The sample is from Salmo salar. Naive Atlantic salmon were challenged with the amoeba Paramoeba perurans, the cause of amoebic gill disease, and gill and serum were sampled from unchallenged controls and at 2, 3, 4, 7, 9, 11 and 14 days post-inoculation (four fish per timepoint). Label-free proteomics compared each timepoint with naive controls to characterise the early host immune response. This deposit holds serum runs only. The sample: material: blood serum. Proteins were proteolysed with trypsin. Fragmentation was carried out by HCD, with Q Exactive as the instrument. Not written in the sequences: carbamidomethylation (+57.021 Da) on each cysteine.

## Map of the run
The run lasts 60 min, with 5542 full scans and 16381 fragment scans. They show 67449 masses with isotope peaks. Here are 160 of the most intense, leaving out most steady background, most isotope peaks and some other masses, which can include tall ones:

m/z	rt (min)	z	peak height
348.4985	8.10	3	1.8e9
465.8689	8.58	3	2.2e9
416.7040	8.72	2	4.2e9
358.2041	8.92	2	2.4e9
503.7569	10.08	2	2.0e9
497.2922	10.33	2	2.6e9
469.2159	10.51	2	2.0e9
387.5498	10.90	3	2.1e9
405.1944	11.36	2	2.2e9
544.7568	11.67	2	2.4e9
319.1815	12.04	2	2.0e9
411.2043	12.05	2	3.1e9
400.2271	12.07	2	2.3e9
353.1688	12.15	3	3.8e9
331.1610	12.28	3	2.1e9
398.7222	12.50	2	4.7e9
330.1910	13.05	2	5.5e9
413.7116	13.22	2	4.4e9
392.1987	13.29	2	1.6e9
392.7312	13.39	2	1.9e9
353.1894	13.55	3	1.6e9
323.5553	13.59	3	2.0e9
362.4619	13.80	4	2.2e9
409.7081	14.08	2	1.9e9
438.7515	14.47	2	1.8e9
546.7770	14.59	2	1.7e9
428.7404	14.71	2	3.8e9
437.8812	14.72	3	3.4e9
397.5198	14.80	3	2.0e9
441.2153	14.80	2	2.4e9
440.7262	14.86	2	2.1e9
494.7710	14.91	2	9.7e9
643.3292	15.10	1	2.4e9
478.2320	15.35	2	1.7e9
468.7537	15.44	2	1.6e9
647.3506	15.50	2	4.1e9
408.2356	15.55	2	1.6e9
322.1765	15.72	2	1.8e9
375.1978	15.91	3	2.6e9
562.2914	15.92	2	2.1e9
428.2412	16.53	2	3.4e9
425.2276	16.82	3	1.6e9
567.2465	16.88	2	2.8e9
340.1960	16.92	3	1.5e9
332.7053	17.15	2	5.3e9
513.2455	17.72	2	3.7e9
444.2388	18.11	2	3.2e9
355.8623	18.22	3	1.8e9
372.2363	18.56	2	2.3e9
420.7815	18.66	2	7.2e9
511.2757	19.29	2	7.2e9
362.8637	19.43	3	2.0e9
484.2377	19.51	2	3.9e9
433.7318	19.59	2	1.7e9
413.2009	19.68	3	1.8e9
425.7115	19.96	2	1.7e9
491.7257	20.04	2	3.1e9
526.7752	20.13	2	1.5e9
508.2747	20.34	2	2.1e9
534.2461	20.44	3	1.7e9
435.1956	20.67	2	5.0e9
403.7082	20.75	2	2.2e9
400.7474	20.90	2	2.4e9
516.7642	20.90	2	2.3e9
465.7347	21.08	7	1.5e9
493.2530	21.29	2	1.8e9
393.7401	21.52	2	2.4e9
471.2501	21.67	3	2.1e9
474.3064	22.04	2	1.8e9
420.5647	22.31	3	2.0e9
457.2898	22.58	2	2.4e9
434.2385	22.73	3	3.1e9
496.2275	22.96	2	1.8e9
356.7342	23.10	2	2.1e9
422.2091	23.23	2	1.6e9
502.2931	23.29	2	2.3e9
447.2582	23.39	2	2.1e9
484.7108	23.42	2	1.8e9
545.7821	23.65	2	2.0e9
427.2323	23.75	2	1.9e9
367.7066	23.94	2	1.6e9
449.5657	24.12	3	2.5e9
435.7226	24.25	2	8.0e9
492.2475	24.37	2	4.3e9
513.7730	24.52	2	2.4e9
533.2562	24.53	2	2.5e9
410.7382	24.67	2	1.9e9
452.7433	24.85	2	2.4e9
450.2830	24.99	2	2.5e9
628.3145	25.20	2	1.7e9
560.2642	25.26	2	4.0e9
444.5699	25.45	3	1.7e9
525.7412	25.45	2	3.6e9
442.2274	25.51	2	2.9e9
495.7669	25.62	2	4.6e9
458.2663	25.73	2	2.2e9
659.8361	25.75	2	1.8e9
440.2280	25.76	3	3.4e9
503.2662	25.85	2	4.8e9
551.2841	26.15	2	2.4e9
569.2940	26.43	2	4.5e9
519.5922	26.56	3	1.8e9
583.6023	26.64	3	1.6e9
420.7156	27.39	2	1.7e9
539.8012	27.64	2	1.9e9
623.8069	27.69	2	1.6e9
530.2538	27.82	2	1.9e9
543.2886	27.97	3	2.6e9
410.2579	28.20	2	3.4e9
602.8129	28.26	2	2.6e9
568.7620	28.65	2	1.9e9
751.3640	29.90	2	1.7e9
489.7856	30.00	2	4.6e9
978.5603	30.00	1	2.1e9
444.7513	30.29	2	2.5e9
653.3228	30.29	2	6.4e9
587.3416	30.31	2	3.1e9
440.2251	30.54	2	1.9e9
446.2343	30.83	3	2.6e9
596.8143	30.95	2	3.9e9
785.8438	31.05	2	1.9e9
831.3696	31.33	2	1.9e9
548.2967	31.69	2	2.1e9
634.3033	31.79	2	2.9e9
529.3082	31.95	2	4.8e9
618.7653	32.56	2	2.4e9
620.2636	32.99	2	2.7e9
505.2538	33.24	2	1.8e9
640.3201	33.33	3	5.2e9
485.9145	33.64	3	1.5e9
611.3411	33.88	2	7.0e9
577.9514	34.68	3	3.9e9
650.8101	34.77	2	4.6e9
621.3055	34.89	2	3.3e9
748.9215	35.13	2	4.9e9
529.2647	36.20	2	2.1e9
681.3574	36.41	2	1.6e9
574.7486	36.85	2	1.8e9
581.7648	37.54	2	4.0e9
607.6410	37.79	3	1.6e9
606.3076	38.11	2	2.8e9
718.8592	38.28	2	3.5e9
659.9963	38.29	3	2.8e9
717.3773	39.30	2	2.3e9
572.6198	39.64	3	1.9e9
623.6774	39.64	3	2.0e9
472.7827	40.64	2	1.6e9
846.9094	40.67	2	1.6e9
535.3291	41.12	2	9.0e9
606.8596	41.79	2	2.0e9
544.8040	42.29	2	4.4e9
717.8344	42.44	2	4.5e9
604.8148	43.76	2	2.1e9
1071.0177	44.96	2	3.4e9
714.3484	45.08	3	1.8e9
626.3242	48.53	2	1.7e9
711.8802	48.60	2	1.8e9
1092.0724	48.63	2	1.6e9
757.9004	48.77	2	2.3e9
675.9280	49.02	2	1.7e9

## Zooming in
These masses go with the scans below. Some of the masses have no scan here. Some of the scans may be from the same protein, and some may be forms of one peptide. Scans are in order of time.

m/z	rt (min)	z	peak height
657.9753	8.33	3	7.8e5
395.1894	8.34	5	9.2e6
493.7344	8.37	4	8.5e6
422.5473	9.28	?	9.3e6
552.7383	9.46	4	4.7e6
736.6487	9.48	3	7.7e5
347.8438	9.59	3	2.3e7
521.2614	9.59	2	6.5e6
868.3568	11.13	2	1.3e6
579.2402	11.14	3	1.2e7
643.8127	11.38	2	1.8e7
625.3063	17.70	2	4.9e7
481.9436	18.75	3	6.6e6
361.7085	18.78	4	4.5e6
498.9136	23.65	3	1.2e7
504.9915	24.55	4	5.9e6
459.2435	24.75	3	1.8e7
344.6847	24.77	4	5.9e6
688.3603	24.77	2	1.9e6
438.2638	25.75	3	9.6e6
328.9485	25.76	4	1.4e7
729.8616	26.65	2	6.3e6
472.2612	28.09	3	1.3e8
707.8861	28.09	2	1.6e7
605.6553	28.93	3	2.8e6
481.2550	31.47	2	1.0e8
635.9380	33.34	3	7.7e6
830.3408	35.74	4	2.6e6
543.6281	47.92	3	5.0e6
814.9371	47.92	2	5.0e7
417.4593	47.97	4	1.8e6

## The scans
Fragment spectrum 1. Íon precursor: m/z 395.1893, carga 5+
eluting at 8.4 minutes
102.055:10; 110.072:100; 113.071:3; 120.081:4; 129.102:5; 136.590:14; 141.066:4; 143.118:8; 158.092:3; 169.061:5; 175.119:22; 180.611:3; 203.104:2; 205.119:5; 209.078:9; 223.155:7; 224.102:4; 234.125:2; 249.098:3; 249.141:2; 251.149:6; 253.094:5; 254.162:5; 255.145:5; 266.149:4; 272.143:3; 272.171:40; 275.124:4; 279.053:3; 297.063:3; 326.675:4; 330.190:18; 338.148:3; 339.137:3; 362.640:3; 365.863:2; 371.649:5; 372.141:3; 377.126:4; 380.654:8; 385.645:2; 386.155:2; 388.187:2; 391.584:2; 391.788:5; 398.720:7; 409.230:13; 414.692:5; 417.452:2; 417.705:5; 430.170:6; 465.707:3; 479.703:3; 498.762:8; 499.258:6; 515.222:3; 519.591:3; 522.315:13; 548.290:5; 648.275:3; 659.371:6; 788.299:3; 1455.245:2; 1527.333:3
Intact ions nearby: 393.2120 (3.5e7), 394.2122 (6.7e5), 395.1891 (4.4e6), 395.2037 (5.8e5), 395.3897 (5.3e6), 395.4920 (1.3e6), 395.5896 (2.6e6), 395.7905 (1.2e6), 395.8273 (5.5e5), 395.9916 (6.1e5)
Shortlist: {"EGTEHDHAVAEHHIHPR": 0.99}
Identified fragments:
a1: 102.06
H immonium: 110.07
y2(2+): 136.59
y1-NH3: 158.09
b2-H2O: 169.06
y1: 175.12
y3(2+): 205.12
int(HI-CO): 223.16
int(HI): 251.15
int(HD): 253.09
y2-H2O: 254.16
y2-NH3: 255.15
y6(3+): 266.15
y2: 272.17
int(HH): 275.12
y5(2+): 330.19
int(AEH): 338.15
y9(3+): 365.86
precursor-H2O(5+): 391.58
precursor-NH3(5+): 391.79
y6(2+): 398.72
y3: 409.23
b8-H2O(2+): 430.17
b9-H2O(2+): 479.70
y8(2+): 498.76
b10-H2O(2+): 515.22
y4: 522.32
y9(2+): 548.29
b12-H2O(2+): 648.28
y5: 659.37
b7-H2O: 788.30

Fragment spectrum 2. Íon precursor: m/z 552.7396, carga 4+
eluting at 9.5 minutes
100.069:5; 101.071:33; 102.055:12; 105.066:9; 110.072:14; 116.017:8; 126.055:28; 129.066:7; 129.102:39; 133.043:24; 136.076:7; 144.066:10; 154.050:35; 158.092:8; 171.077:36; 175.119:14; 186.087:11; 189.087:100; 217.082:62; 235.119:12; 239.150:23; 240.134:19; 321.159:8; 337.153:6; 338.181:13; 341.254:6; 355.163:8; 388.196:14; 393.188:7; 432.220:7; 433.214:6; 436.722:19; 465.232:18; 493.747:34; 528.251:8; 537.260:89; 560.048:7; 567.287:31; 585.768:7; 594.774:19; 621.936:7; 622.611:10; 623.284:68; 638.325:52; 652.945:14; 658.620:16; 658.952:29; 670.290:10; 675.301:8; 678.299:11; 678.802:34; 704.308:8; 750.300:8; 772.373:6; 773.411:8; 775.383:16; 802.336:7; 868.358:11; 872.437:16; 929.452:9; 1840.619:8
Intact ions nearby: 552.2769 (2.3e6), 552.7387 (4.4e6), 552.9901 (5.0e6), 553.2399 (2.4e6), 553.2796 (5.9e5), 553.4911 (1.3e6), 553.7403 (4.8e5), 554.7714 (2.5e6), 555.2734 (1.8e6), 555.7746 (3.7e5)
Shortlist: {"SEQKDSCQGDSGGPHATQYR": 0.99}
Identified fragments:
Q immonium: 101.07
E immonium: 102.06
H immonium: 110.07
C(cam) immonium: 133.04
Y immonium: 136.08
y1-NH3: 158.09
y1: 175.12
int(QG): 186.09
a2: 189.09
b2: 217.08
int(PH): 235.12
y2-NH3: 321.16
y2: 338.18
y6(2+): 388.20
y7(2+): 436.72
y8(2+): 465.23
y9(2+): 493.75
y10-H2O(2+): 528.25
y10(2+): 537.26
y4: 567.29
y11-H2O(2+): 585.77
y11(2+): 594.77
y17(3+): 621.94
y12(2+): 623.28
y5: 638.33
y13-NH3(2+): 678.80
y6: 775.38
y15-NH3(2+): 802.34
y16(2+): 868.36
y7: 872.44
y8: 929.45

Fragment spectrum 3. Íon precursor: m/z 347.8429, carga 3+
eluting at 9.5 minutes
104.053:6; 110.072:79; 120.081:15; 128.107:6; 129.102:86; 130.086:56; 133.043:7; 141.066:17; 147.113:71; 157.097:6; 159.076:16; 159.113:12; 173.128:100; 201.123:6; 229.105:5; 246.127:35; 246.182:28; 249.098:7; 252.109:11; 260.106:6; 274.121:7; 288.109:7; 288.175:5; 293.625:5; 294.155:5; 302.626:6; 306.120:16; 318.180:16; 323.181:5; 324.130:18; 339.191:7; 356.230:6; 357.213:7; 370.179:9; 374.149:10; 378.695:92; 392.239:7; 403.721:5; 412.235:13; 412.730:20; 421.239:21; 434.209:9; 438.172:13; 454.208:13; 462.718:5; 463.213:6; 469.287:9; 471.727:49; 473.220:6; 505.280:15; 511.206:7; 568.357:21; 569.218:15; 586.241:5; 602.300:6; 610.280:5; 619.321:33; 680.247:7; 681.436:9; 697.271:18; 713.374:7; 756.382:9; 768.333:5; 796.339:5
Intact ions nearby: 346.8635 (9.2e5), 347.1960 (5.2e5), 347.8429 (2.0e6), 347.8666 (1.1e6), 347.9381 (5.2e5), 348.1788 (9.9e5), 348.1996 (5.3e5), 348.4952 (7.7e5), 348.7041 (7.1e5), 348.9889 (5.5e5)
Shortlist: {"VGEHNMQVK": 0.99}
Identified fragments:
M immonium: 104.05
H immonium: 110.07
a2: 129.10
y1-NH3: 130.09
y1: 147.11
b2: 157.10
y2: 246.18
int(HN): 252.11
int(MQ): 260.11
int(GEH-H2O): 306.12
int(GEH): 324.13
y3-H2O: 356.23
y3-NH3: 357.21
y6-NH3(2+): 370.18
int(NMQ): 374.15
y6(2+): 378.70
y7-H2O(2+): 434.21
int(GEHN): 438.17
y8-H2O(2+): 462.72
y8-NH3(2+): 463.21
y8(2+): 471.73
int(NMQV): 473.22
y4: 505.28
int(HNMQ): 511.21
y5-NH3: 602.30
y5: 619.32
y6: 756.38
b7: 796.34

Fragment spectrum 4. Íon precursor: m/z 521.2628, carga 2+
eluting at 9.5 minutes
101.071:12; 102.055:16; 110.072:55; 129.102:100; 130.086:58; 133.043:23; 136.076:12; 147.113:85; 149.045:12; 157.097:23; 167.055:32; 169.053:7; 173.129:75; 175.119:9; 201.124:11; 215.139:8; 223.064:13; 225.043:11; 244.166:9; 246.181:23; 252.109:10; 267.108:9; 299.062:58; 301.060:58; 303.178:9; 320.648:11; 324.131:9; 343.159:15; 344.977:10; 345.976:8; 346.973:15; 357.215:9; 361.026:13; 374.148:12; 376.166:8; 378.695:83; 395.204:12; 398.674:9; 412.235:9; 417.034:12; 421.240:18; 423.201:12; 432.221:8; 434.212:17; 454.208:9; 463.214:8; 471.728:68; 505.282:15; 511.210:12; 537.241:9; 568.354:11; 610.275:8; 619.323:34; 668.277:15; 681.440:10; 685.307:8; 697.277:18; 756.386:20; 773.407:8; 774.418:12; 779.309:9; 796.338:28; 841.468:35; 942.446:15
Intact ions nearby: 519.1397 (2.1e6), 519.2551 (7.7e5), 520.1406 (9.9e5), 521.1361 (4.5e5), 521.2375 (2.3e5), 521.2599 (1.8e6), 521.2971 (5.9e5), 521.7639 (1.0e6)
Same neutral mass as scan 3, at another charge and at about the same time. Recurring here: scan 3's b7, y1, y2, y4, y5, y6, y6(2+) and y8(2+).
Shortlist: {"VGEHNMQVK": 0.99}
Identified fragments:
Q immonium: 101.07
E immonium: 102.06
H immonium: 110.07
a2: 129.10
y1-NH3: 130.09
y1: 147.11
b2: 157.10
y2: 246.18
int(HN): 252.11
int(EH): 267.11
int(GEH): 324.13
y3-NH3: 357.22
int(NMQ): 374.15
y6(2+): 378.70
a4: 395.20
b7(2+): 398.67
b4: 423.20
y7-H2O(2+): 434.21
y8-NH3(2+): 463.21
y8(2+): 471.73
y4: 505.28
int(HNMQ): 511.21
b5: 537.24
y5: 619.32
b6: 668.28
y6: 756.39
b7-NH3: 779.31
b7: 796.34
y8: 942.45

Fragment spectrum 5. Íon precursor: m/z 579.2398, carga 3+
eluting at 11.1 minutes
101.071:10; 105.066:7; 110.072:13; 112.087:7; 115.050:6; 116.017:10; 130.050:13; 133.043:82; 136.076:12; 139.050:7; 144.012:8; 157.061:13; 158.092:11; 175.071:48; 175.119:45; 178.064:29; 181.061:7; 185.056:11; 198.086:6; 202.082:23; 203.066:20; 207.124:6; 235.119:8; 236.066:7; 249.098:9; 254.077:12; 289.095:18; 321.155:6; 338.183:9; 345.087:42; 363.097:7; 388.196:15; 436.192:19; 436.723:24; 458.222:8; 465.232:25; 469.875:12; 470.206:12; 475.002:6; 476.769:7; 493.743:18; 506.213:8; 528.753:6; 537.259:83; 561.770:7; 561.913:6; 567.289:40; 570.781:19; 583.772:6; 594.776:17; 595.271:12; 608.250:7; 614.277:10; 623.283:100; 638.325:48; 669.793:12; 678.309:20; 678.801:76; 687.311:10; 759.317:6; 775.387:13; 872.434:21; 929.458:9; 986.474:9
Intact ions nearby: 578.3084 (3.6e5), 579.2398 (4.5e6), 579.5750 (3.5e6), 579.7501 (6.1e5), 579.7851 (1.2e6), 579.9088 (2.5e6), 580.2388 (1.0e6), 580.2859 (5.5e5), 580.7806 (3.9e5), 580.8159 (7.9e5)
Against scan 2, the neutral mass is about 472.23 Da lighter. Recurring here: that scan's y7, y7(2+), y8, y8(2+), y9(2+), y10(2+), y11(2+) and y12(2+).
Shortlist: {"DSCQGDSGGPHATQYR": 0.99}
Identified fragments:
Q immonium: 101.07
H immonium: 110.07
R-NH3 immonium: 112.09
int(GG): 115.05
C(cam) immonium: 133.04
Y immonium: 136.08
y1-NH3: 158.09
a2: 175.07
y1: 175.12
b2-H2O: 185.06
int(SGG): 202.08
b2: 203.07
int(PH-CO): 207.12
int(PH): 235.12
int(CQ): 289.10
y2-NH3: 321.16
y2: 338.18
b3-H2O: 345.09
b3: 363.10
y6(2+): 388.20
y7(2+): 436.72
y8(2+): 465.23
y9(2+): 493.74
y10(2+): 537.26
y4: 567.29
y11(2+): 594.78
y12-H2O(2+): 614.28
y12(2+): 623.28
y5: 638.33
y13-H2O(2+): 678.31
y13-NH3(2+): 678.80
y13(2+): 687.31
y6: 775.39
y7: 872.43
y8: 929.46
y9: 986.47

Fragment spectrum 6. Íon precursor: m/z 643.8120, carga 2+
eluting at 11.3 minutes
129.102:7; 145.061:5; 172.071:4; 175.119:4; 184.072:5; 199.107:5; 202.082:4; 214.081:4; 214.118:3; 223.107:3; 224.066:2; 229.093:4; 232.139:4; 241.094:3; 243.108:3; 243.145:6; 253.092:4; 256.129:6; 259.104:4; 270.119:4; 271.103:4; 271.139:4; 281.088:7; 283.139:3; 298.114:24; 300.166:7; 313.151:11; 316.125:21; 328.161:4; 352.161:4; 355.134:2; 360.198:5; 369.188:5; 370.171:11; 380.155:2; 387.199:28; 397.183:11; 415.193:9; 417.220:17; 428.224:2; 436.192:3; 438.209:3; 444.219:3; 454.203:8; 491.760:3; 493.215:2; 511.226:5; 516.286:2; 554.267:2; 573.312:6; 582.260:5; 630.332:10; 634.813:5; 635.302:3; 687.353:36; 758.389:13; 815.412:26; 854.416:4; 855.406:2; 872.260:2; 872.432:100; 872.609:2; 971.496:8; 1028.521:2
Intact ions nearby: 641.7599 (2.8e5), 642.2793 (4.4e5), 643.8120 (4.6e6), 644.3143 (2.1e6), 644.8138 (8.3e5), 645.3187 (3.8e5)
Shortlist: {"SGGGGVGGAGGGVGGAGR": 0.99}
Identified fragments:
b2: 145.06
int(GGG): 172.07
y1: 175.12
b3-H2O: 184.07
b3: 202.08
int(GGV): 214.12
int(GGGG): 229.09
y2: 232.14
b4-H2O: 241.09
int(GGAG): 243.11
b4: 259.10
int(GGGV): 271.14
b5-H2O: 298.11
b5: 316.13
y4: 360.20
a6: 387.20
b6-H2O: 397.18
b6: 415.19
y5: 417.22
b7-H2O: 454.20
b8-H2O: 511.23
y6: 516.29
y7: 573.31
b9-H2O: 582.26
y8: 630.33
precursor-H2O(2+): 634.81
precursor-NH3(2+): 635.30
y9: 687.35
y10: 758.39
y11: 815.41
y12-NH3: 855.41
y12: 872.43
y13: 971.50
y14: 1028.52

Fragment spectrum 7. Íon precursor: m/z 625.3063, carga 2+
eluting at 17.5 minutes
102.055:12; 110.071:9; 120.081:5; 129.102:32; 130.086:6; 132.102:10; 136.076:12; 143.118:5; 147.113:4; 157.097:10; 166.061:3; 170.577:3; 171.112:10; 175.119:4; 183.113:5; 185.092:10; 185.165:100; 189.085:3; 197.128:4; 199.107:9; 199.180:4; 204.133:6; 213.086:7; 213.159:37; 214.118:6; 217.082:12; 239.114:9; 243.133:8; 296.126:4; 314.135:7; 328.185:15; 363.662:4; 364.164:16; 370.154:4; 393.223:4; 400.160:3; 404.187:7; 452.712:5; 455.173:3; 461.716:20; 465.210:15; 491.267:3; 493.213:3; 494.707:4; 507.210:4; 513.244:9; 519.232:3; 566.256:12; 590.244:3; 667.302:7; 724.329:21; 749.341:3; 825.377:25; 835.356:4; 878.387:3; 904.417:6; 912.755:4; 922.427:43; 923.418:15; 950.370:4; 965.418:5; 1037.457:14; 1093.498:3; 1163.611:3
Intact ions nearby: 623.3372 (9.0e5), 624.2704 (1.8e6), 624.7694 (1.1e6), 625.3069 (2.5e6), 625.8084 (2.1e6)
Shortlist: {"LVDPTGTTTCGK": 0.99}
Identified fragments:
y1-H2O: 129.10
y1-NH3: 130.09
y1: 147.11
int(PT-CO): 171.11
int(DP-CO): 185.09
a2: 185.17
int(PT): 199.11
y2: 204.13
int(DP): 213.09
b2: 213.16
int(DPT-H2O): 296.13
int(DPT): 314.14
b3: 328.19
y3: 364.16
y8-H2O(2+): 404.19
y9-H2O(2+): 452.71
y9(2+): 461.72
y4: 465.21
y10(2+): 519.23
y5: 566.26
y6: 667.30
y7: 724.33
y8: 825.38
y9-H2O: 904.42
y9: 922.43
y10: 1037.46

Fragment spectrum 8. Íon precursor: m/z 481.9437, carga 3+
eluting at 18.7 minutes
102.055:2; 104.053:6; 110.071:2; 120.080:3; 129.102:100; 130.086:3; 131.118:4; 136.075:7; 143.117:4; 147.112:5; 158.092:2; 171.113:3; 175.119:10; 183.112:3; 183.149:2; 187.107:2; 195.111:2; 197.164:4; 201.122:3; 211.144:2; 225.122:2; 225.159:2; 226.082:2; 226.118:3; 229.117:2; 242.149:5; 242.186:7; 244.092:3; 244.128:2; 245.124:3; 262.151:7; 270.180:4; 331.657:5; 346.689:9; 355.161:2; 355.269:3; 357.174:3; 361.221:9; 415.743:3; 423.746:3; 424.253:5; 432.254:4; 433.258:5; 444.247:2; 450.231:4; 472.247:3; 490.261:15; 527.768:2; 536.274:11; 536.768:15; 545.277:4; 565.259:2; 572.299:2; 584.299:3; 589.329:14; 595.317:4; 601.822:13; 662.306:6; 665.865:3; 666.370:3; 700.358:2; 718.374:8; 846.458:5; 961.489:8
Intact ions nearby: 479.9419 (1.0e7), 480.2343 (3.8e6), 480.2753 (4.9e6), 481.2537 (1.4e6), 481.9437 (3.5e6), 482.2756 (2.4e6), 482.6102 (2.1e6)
Shortlist: {"LKIQDKEVEVSR": 0.99}
Identified fragments:
E immonium: 102.06
y1-NH3: 158.09
y1: 175.12
b2-NH3: 225.16
b2: 242.19
y2-NH3: 245.12
y2: 262.15
b3: 355.27
int(IQD): 357.17
y3: 361.22
y11(3+): 444.25
y4-H2O: 472.25
y4: 490.26
y9-H2O(2+): 536.27
y9-NH3(2+): 536.77
y9(2+): 545.28
y5-NH3: 572.30
y5: 589.33
y10(2+): 601.82
y11(2+): 665.87
y11(2+) isotope: 666.37
y6-H2O: 700.36
y6: 718.37
y7: 846.46
y8: 961.49

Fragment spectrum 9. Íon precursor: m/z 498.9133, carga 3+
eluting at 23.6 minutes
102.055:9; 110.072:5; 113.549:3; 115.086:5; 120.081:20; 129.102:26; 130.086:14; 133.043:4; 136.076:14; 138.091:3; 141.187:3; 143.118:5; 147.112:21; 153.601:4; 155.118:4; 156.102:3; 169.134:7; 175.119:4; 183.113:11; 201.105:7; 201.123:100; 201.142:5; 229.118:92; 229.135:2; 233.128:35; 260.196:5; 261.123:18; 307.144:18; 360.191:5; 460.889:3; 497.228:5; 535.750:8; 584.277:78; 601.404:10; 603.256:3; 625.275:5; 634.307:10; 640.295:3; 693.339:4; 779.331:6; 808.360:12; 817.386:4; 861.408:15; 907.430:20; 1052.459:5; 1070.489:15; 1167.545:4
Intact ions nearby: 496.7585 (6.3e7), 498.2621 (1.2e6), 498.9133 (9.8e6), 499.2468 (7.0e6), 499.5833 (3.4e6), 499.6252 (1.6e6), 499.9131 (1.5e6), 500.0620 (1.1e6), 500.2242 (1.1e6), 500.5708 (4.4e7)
Shortlist: {"VEVPYVDRTECK": 0.99}
Identified fragments:
E immonium: 102.06
y1-H2O: 129.10
y1-NH3: 130.09
C(cam) immonium: 133.04
Y immonium: 136.08
y1: 147.11
a2: 201.12
b2: 229.12
int(PY-CO): 233.13
int(PY): 261.12
y2: 307.14
int(VPY): 360.19
y8(2+): 535.75
y9(2+): 584.28
y5: 693.34
y6: 808.36
y7: 907.43
y8: 1070.49
y9: 1167.55

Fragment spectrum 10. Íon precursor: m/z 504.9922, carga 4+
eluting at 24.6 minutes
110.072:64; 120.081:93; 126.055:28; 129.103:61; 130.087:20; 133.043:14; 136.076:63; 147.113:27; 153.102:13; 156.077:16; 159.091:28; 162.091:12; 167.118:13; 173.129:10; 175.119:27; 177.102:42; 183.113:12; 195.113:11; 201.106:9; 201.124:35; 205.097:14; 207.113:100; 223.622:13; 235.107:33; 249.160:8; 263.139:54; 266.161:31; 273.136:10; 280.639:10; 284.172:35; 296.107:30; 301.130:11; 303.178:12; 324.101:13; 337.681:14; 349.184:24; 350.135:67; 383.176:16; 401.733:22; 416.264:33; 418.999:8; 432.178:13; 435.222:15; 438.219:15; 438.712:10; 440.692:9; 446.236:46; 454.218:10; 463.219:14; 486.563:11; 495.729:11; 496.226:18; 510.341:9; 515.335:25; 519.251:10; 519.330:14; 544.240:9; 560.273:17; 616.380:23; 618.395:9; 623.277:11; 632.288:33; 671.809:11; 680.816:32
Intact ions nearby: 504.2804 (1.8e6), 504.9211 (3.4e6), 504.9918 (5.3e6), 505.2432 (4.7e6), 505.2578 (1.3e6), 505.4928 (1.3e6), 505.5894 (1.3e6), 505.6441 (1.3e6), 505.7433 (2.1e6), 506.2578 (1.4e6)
Shortlist: {"SFDIPPPPMEHNHAYHK": 0.99}
Identified fragments:
H immonium: 110.07
F immonium: 120.08
y1-H2O: 129.10
y1-NH3: 130.09
Y immonium: 136.08
y1: 147.11
int(PP-CO): 167.12
int(PP): 195.11
a2: 207.11
b2: 235.11
y2-H2O: 266.16
int(YH-CO): 273.14
y2: 284.17
int(YH): 301.13
b3: 350.14
a4: 435.22
b4: 463.22
y12(3+): 486.56
b5: 560.27
y10-H2O(2+): 623.28
y10(2+): 632.29
y11-H2O(2+): 671.81
y11(2+): 680.82

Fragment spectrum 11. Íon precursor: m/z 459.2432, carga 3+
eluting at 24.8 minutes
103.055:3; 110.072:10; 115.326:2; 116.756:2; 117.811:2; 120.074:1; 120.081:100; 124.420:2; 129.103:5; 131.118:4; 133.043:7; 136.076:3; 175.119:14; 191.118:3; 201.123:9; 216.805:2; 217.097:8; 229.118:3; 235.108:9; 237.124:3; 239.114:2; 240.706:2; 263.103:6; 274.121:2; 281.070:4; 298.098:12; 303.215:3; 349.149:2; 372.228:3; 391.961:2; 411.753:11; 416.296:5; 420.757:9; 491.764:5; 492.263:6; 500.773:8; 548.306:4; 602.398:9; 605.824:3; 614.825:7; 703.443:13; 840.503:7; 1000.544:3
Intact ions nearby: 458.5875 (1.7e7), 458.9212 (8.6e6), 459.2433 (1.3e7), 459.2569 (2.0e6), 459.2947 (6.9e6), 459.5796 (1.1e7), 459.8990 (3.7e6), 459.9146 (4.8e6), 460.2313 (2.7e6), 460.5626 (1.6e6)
Shortlist: {"FDICHTSVLKR": 0.99}
Identified fragments:
H immonium: 110.07
F immonium: 120.08
C(cam) immonium: 133.04
y1: 175.12
int(DI-CO): 201.12
int(DI): 229.12
a2: 235.11
int(HT): 239.11
b2: 263.10
int(IC): 274.12
int(CH): 298.10
y2: 303.22
y7-H2O(2+): 411.75
y3: 416.30
y7(2+): 420.76
y8-H2O(2+): 491.76
y8-NH3(2+): 492.26
y8(2+): 500.77
y9-H2O(2+): 548.31
y5: 602.40
y10-H2O(2+): 605.82
y10(2+): 614.83
y6: 703.44
y7: 840.50
y8: 1000.54

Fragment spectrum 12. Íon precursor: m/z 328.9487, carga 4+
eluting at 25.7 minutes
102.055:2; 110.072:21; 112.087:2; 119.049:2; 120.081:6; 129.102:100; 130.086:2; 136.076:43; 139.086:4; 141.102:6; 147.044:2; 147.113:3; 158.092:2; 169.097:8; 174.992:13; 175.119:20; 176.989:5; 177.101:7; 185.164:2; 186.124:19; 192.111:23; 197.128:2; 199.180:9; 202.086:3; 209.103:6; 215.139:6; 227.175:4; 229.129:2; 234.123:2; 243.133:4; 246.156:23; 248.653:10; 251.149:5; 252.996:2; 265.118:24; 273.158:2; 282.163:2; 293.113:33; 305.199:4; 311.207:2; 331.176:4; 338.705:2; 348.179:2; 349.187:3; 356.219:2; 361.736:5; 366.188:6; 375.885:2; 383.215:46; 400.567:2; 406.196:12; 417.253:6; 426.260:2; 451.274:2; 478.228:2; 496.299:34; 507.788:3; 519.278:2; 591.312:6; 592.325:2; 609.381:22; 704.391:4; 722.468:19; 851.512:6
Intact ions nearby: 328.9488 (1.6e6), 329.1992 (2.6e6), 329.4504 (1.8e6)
Shortlist: {"LGKYELLIHAR": 0.99}
Identified fragments:
E immonium: 102.06
H immonium: 110.07
R-NH3 immonium: 112.09
Y immonium: 136.08
b3-H2O(2+): 141.10
y1-NH3: 158.09
y1: 175.12
int(GK): 186.12
y3(2+): 192.11
int(LL-CO): 199.18
int(HA): 209.10
int(EL-CO): 215.14
int(LL): 227.18
y2-NH3: 229.13
int(EL): 243.13
y2: 246.16
y4(2+): 248.65
int(IH): 251.15
int(YE-CO): 265.12
int(YE): 293.11
y5(2+): 305.20
int(GKY): 349.19
int(ELL): 356.22
y6(2+): 361.74
y3-NH3: 366.19
y3: 383.22
y10(3+): 400.57
int(YEL): 406.20
y7-H2O(2+): 417.25
y7(2+): 426.26
int(GKYE): 478.23
y4: 496.30
y8(2+): 507.79
int(YELL): 519.28
b5: 591.31
y5: 609.38
b6: 704.39
y6: 722.47
y7: 851.51

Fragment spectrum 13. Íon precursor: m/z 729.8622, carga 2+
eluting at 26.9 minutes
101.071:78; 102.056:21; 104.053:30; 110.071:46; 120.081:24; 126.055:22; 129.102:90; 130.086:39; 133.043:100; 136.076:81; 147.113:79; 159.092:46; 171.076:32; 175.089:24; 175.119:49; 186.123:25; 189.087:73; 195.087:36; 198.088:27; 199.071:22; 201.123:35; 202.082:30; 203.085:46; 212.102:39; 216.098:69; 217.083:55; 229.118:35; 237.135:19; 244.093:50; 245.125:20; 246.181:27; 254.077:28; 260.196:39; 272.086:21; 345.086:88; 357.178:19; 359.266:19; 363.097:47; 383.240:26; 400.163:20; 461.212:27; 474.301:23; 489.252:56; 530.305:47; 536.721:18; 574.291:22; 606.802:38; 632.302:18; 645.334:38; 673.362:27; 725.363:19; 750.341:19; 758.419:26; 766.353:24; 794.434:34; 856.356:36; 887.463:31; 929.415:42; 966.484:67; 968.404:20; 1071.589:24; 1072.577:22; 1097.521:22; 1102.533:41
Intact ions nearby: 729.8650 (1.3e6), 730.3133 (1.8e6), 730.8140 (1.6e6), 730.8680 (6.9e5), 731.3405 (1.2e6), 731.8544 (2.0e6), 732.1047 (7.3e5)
Shortlist: {"IDQSQEIDFHVK": 0.99}
Identified fragments:
Q immonium: 101.07
E immonium: 102.06
H immonium: 110.07
F immonium: 120.08
y1-H2O: 129.10
y1-NH3: 130.09
y1: 147.11
a2: 201.12
b2: 229.12
y2: 246.18
b3: 357.18
y3: 383.24
int(DFH): 400.16
y4: 530.31
y10-H2O(2+): 606.80
y5: 645.33
y6: 758.42
y7: 887.46
b8: 929.42

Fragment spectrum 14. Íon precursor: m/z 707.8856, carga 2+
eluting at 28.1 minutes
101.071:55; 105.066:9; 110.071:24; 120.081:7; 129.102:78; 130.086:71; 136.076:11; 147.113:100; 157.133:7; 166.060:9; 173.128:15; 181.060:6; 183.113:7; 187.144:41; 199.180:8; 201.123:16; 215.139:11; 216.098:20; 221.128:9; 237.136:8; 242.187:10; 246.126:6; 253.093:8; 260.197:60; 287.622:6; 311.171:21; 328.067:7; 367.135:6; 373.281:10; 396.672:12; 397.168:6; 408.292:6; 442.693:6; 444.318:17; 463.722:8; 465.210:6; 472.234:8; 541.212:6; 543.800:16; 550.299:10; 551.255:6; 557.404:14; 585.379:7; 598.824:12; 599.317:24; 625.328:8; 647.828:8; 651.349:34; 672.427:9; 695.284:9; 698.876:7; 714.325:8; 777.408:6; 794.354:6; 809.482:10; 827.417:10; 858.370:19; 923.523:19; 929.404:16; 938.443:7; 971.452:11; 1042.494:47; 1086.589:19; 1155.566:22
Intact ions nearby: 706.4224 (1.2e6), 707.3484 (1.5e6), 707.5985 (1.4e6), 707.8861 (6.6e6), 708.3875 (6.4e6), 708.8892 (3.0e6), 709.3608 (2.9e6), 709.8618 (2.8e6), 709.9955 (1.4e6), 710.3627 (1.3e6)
Shortlist: {"ISQYNHDIALLK": 0.99}
Identified fragments:
Q immonium: 101.07
H immonium: 110.07
y1-H2O: 129.10
y1-NH3: 130.09
Y immonium: 136.08
y1: 147.11
a2: 173.13
b2-H2O: 183.11
b2: 201.12
int(SQ): 216.10
y2-H2O: 242.19
int(HD): 253.09
y2: 260.20
b3-H2O: 311.17
int(NHD): 367.14
y3: 373.28
y4: 444.32
y9(2+): 543.80
y5: 557.40
y10-H2O(2+): 598.82
y10-NH3(2+): 599.32
y11(2+): 651.35
y6: 672.43
precursor-H2O(2+): 698.88
y7: 809.48
b7: 858.37
y8: 923.52
b8: 971.45
b9: 1042.49
y9: 1086.59
b10: 1155.57

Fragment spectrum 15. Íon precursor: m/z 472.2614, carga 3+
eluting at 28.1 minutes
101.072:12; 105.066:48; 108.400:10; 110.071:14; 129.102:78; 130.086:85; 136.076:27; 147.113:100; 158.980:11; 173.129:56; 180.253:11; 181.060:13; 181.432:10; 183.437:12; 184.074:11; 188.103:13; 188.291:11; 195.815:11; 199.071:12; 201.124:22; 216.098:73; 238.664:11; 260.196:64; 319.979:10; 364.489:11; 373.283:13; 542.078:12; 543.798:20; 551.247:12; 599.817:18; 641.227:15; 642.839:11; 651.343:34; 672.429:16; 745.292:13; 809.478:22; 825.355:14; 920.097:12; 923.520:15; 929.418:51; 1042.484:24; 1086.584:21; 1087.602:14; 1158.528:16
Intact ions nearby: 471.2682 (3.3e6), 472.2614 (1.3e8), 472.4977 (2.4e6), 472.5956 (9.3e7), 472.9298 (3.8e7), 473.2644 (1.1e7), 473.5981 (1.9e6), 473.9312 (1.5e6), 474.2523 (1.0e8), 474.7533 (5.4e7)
The same neutral mass as scan 14, at another charge and at about the same time. Recurring here: that scan's y2, y3, y6, y7, y8, y9, y9(2+) and y11(2+).
Shortlist: {"ISQYNHDIALLK": 0.99}
Identified fragments:
Q immonium: 101.07
H immonium: 110.07
y1-H2O: 129.10
y1-NH3: 130.09
Y immonium: 136.08
y1: 147.11
a2: 173.13
int(SQ-CO): 188.10
b2: 201.12
int(SQ): 216.10
y2: 260.20
y3: 373.28
y9(2+): 543.80
y11-NH3(2+): 642.84
y11(2+): 651.34
y6: 672.43
y7: 809.48
y8: 923.52
b9: 1042.48
y9: 1086.58

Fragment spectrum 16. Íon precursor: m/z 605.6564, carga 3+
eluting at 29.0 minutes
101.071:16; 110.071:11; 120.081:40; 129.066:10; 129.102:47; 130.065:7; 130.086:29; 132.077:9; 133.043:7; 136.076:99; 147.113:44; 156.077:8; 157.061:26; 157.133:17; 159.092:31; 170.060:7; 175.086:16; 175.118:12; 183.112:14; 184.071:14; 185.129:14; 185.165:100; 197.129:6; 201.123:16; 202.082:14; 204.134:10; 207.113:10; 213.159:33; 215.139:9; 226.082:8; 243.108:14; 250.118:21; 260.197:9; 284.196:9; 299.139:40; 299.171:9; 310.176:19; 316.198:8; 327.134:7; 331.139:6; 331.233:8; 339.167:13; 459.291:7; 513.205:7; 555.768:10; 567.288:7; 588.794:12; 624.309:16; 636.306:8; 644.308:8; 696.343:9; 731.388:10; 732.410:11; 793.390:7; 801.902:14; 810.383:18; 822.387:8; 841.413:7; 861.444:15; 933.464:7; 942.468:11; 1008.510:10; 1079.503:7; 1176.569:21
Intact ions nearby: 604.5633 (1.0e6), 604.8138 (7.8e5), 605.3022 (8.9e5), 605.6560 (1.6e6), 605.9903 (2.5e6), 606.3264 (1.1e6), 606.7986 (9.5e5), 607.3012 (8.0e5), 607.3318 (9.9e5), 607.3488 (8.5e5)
Shortlist: {"LVALNQPHTGNFGGVYK": 0.90}
Identified fragments:
Q immonium: 101.07
H immonium: 110.07
F immonium: 120.08
y1-H2O: 129.10
y1-NH3: 130.09
Y immonium: 136.08
y1: 147.11
int(AL-CO): 157.13
int(AL): 185.13
a2: 185.17
b2: 213.16
int(NQ): 243.11
b3: 284.20
int(ALN): 299.17
y2: 310.18
y11(2+): 588.79
y12-NH3(2+): 644.31
y15-NH3(2+): 793.39
y15(2+): 801.90
y8: 841.41
y9: 942.47
y11: 1176.57

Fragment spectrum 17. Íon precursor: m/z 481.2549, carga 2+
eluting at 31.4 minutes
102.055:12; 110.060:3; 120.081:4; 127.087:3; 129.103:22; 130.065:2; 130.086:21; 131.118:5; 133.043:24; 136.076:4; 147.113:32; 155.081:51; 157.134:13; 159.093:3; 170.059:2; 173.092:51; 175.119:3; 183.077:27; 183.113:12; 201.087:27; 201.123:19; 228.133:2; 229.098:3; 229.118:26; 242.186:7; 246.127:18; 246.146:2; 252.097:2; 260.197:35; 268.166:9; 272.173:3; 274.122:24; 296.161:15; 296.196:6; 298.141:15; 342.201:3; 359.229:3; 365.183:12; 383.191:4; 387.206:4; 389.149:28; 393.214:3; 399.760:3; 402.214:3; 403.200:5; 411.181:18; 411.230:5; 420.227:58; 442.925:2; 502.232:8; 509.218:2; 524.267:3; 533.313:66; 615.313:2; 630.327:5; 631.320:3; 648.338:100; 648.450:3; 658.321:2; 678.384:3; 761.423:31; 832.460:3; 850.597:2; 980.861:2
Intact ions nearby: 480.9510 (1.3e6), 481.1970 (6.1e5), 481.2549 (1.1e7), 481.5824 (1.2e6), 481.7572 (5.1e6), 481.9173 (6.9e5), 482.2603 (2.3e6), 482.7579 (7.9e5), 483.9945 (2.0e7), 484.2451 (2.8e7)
Shortlist: {"EALDLCLK": 0.99}
Identified fragments:
a1: 102.06
y1-H2O: 129.10
y1-NH3: 130.09
C(cam) immonium: 133.04
y1: 147.11
a2: 173.09
b2-H2O: 183.08
b2: 201.09
int(LD-CO): 201.12
int(LD): 229.12
y2-H2O: 242.19
int(LC-CO): 246.13
y2: 260.20
int(LC): 274.12
b3-H2O: 296.16
int(LDL): 342.20
int(LCL): 387.21
int(DLC): 389.15
y3-H2O: 402.21
y3-NH3: 403.20
y3: 420.23
int(LDLC): 502.23
b5-H2O: 524.27
y4: 533.31
y5-H2O: 630.33
y5: 648.34
y6: 761.42
y7: 832.46

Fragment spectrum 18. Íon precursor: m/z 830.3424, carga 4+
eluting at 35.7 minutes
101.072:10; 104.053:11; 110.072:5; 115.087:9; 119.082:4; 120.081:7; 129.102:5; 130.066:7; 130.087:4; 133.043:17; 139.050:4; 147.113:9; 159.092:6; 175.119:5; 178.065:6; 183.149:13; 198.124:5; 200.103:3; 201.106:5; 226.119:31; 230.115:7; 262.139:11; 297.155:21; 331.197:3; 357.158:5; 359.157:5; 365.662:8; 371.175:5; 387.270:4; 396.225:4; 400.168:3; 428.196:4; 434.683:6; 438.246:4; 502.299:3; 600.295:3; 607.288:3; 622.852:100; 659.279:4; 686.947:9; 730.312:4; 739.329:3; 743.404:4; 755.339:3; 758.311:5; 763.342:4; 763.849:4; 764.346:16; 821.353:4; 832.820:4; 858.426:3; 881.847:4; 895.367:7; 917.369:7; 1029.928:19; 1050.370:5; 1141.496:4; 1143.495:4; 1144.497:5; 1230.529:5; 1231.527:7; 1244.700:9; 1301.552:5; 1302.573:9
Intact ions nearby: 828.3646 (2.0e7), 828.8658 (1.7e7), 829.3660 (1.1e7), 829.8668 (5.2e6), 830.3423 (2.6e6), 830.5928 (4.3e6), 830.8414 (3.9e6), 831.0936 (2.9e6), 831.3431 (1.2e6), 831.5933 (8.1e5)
Shortlist: {"TQEGGWACCPLPQAVCCSDFVHCCPHGK": 0.90}
Identified fragments:
Q immonium: 101.07
H immonium: 110.07
F immonium: 120.08
y1-H2O: 129.10
y1-NH3: 130.09
C(cam) immonium: 133.04
y1: 147.11
W immonium: 159.09
b2: 230.12
int(PQA): 297.16
b3: 359.16
int(CPL): 371.18
int(PQAV): 396.23
y4: 438.25
b6: 659.28
y17(3+): 686.95
b7: 730.31
y6: 758.31
y14(2+): 881.85
y7: 895.37
y15(2+): 917.37
y17(2+): 1029.93
b9: 1050.37
y9: 1141.50

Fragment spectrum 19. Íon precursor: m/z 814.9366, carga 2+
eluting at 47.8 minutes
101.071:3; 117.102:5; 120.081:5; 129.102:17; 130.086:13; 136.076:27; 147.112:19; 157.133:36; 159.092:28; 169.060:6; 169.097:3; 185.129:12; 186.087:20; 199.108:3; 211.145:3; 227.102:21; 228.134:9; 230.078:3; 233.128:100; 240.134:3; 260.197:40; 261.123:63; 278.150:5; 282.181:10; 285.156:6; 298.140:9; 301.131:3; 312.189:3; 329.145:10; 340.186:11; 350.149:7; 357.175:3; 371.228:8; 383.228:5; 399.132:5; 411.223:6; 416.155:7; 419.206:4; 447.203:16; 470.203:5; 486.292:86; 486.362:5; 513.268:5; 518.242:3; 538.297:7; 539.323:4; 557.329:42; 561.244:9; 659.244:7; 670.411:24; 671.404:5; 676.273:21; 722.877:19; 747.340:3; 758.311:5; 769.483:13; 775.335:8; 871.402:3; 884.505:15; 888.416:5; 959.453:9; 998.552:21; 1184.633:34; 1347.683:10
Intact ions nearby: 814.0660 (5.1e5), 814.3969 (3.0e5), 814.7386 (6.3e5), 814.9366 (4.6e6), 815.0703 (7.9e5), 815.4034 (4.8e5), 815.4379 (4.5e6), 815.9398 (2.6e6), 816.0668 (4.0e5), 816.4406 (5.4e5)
Shortlist: {"ALPYWNDVIAPEIK": 0.99}
Identified fragments:
y1-H2O: 129.10
y1-NH3: 130.09
Y immonium: 136.08
y1: 147.11
a2: 157.13
W immonium: 159.09
int(AP): 169.10
b2: 185.13
int(PE-CO): 199.11
int(LP): 211.15
int(PE): 227.10
int(ND): 230.08
int(PY-CO): 233.13
y2: 260.20
int(PY): 261.12
b3: 282.18
int(APE): 298.14
int(WN): 301.13
int(NDV): 329.15
int(PEI): 340.19
int(YW): 350.15
y3-H2O: 371.23
int(IAPE): 411.22
int(WND): 416.16
int(PYW): 447.20
y4: 486.29
y5-H2O: 539.32
y5: 557.33
int(PYWN): 561.24
y6: 670.41
int(PYWND): 676.27
y12(2+): 722.88
y7: 769.48
y8: 884.51
b8: 959.45
y9: 998.55
y10: 1184.63
y11: 1347.68

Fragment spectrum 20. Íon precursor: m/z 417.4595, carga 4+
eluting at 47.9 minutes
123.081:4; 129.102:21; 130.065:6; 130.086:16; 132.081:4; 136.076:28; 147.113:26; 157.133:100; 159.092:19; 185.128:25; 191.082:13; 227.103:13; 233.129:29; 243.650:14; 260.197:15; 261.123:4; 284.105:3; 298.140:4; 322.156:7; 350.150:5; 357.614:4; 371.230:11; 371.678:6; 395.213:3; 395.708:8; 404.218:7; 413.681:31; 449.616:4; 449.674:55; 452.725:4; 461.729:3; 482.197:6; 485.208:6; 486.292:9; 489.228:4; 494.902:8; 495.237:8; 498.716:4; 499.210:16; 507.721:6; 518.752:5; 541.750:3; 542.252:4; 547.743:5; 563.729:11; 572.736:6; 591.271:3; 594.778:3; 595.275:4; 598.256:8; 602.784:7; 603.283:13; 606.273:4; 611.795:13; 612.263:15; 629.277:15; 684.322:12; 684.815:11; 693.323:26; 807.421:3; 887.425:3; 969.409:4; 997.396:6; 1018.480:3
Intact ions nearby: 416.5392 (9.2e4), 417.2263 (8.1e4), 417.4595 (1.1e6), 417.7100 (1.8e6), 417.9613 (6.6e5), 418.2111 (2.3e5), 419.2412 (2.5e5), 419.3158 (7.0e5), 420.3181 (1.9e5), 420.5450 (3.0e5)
Shortlist: unassigned

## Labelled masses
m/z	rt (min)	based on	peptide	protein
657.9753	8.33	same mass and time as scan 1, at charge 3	EGTEHDHAVAEHHIHPR	f9b
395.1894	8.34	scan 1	EGTEHDHAVAEHHIHPR	f9b
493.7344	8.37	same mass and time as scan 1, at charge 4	EGTEHDHAVAEHHIHPR	f9b
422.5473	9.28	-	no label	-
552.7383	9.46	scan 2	SEQKDSCQGDSGGPHATQYR	f9b
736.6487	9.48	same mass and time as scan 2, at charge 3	SEQKDSCQGDSGGPHATQYR	f9b
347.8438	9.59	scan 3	VGEHNMQVK	f9b
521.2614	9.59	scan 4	VGEHNMQVK	f9b
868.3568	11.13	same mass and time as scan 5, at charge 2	DSCQGDSGGPHATQYR	f9b
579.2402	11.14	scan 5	DSCQGDSGGPHATQYR	f9b
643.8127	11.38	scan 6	SGGGGVGGAGGGVGGAGR	Inter-alpha-trypsin inhibitor heavy chain H3 isoform X1 (A0A1S3P657)
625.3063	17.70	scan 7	LVDPTGTTTCGK	Protein LEG1 homolog (A0A1S3M9N9)
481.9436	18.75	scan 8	LKIQDKEVEVSR	Inter-alpha-trypsin inhibitor heavy chain H3 isoform X1 (A0A1S3P657)
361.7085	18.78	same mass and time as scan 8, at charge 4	LKIQDKEVEVSR	Inter-alpha-trypsin inhibitor heavy chain H3 isoform X1 (A0A1S3P657)
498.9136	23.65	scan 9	VEVPYVDRTECK	f9b
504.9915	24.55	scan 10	SFDIPPPPMEHNHAYHK	a variant or close relative of Phosphoglycerate mutase (B5DGT9)
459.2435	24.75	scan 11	FDICHTSVLKR	Phosphoglycerate mutase (B5DGT9)
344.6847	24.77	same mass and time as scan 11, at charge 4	FDICHTSVLKR	Phosphoglycerate mutase (B5DGT9)
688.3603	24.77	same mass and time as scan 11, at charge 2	FDICHTSVLKR	Phosphoglycerate mutase (B5DGT9)
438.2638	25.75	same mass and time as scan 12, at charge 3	LGKYELLIHAR	Inter-alpha-trypsin inhibitor heavy chain H3 isoform X1 (A0A1S3P657)
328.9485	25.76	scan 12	LGKYELLIHAR	Inter-alpha-trypsin inhibitor heavy chain H3 isoform X1 (A0A1S3P657)
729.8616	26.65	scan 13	IDQSQEIDFHVK	Inter-alpha-trypsin inhibitor heavy chain H3 isoform X1 (A0A1S3P657)
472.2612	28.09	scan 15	ISQYNHDIALLK	f9b
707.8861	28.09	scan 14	ISQYNHDIALLK	f9b
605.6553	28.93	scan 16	LVALNQPHTGNFGGVYK	Collagen alpha-1(XVIII) chain isoform X1 (A0A1S3Q9M7)
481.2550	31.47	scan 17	EALDLCLK	Inter-alpha-trypsin inhibitor heavy chain H3 isoform X1 (A0A1S3P657)
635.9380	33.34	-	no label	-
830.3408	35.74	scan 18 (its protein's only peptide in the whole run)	TQEGGWACCPLPQAVCCSDFVHCCPHGK	GRN (rests on one peptide)
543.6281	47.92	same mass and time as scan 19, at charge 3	ALPYWNDVIAPEIK	Phosphoglycerate mutase (B5DGT9)
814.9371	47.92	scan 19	ALPYWNDVIAPEIK	Phosphoglycerate mutase (B5DGT9)
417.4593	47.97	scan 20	no label	-

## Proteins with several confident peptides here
- Scans 1, 2, 3, 4, 5, 9, 14 and 15: 6 peptides of Coagulation factor IX (f9b, A0A1S3RIB5). These scans cover residues 332-357, 362-373, 426-437 and 455-474 of its 525 residues.
- Scans 6, 8, 12, 13 and 17: 5 peptides of Inter-alpha-trypsin inhibitor heavy chain H3 isoform X1 (LOC106583443, A0A1S3P657). These scans cover residues 58-69, 151-161, 558-565, 645-662 and 881-892 of its 929 residues.
- Scans 10, 11 and 19: 3 peptides of Phosphoglycerate mutase (LOC100194644, B5DGT9) or of its close relatives.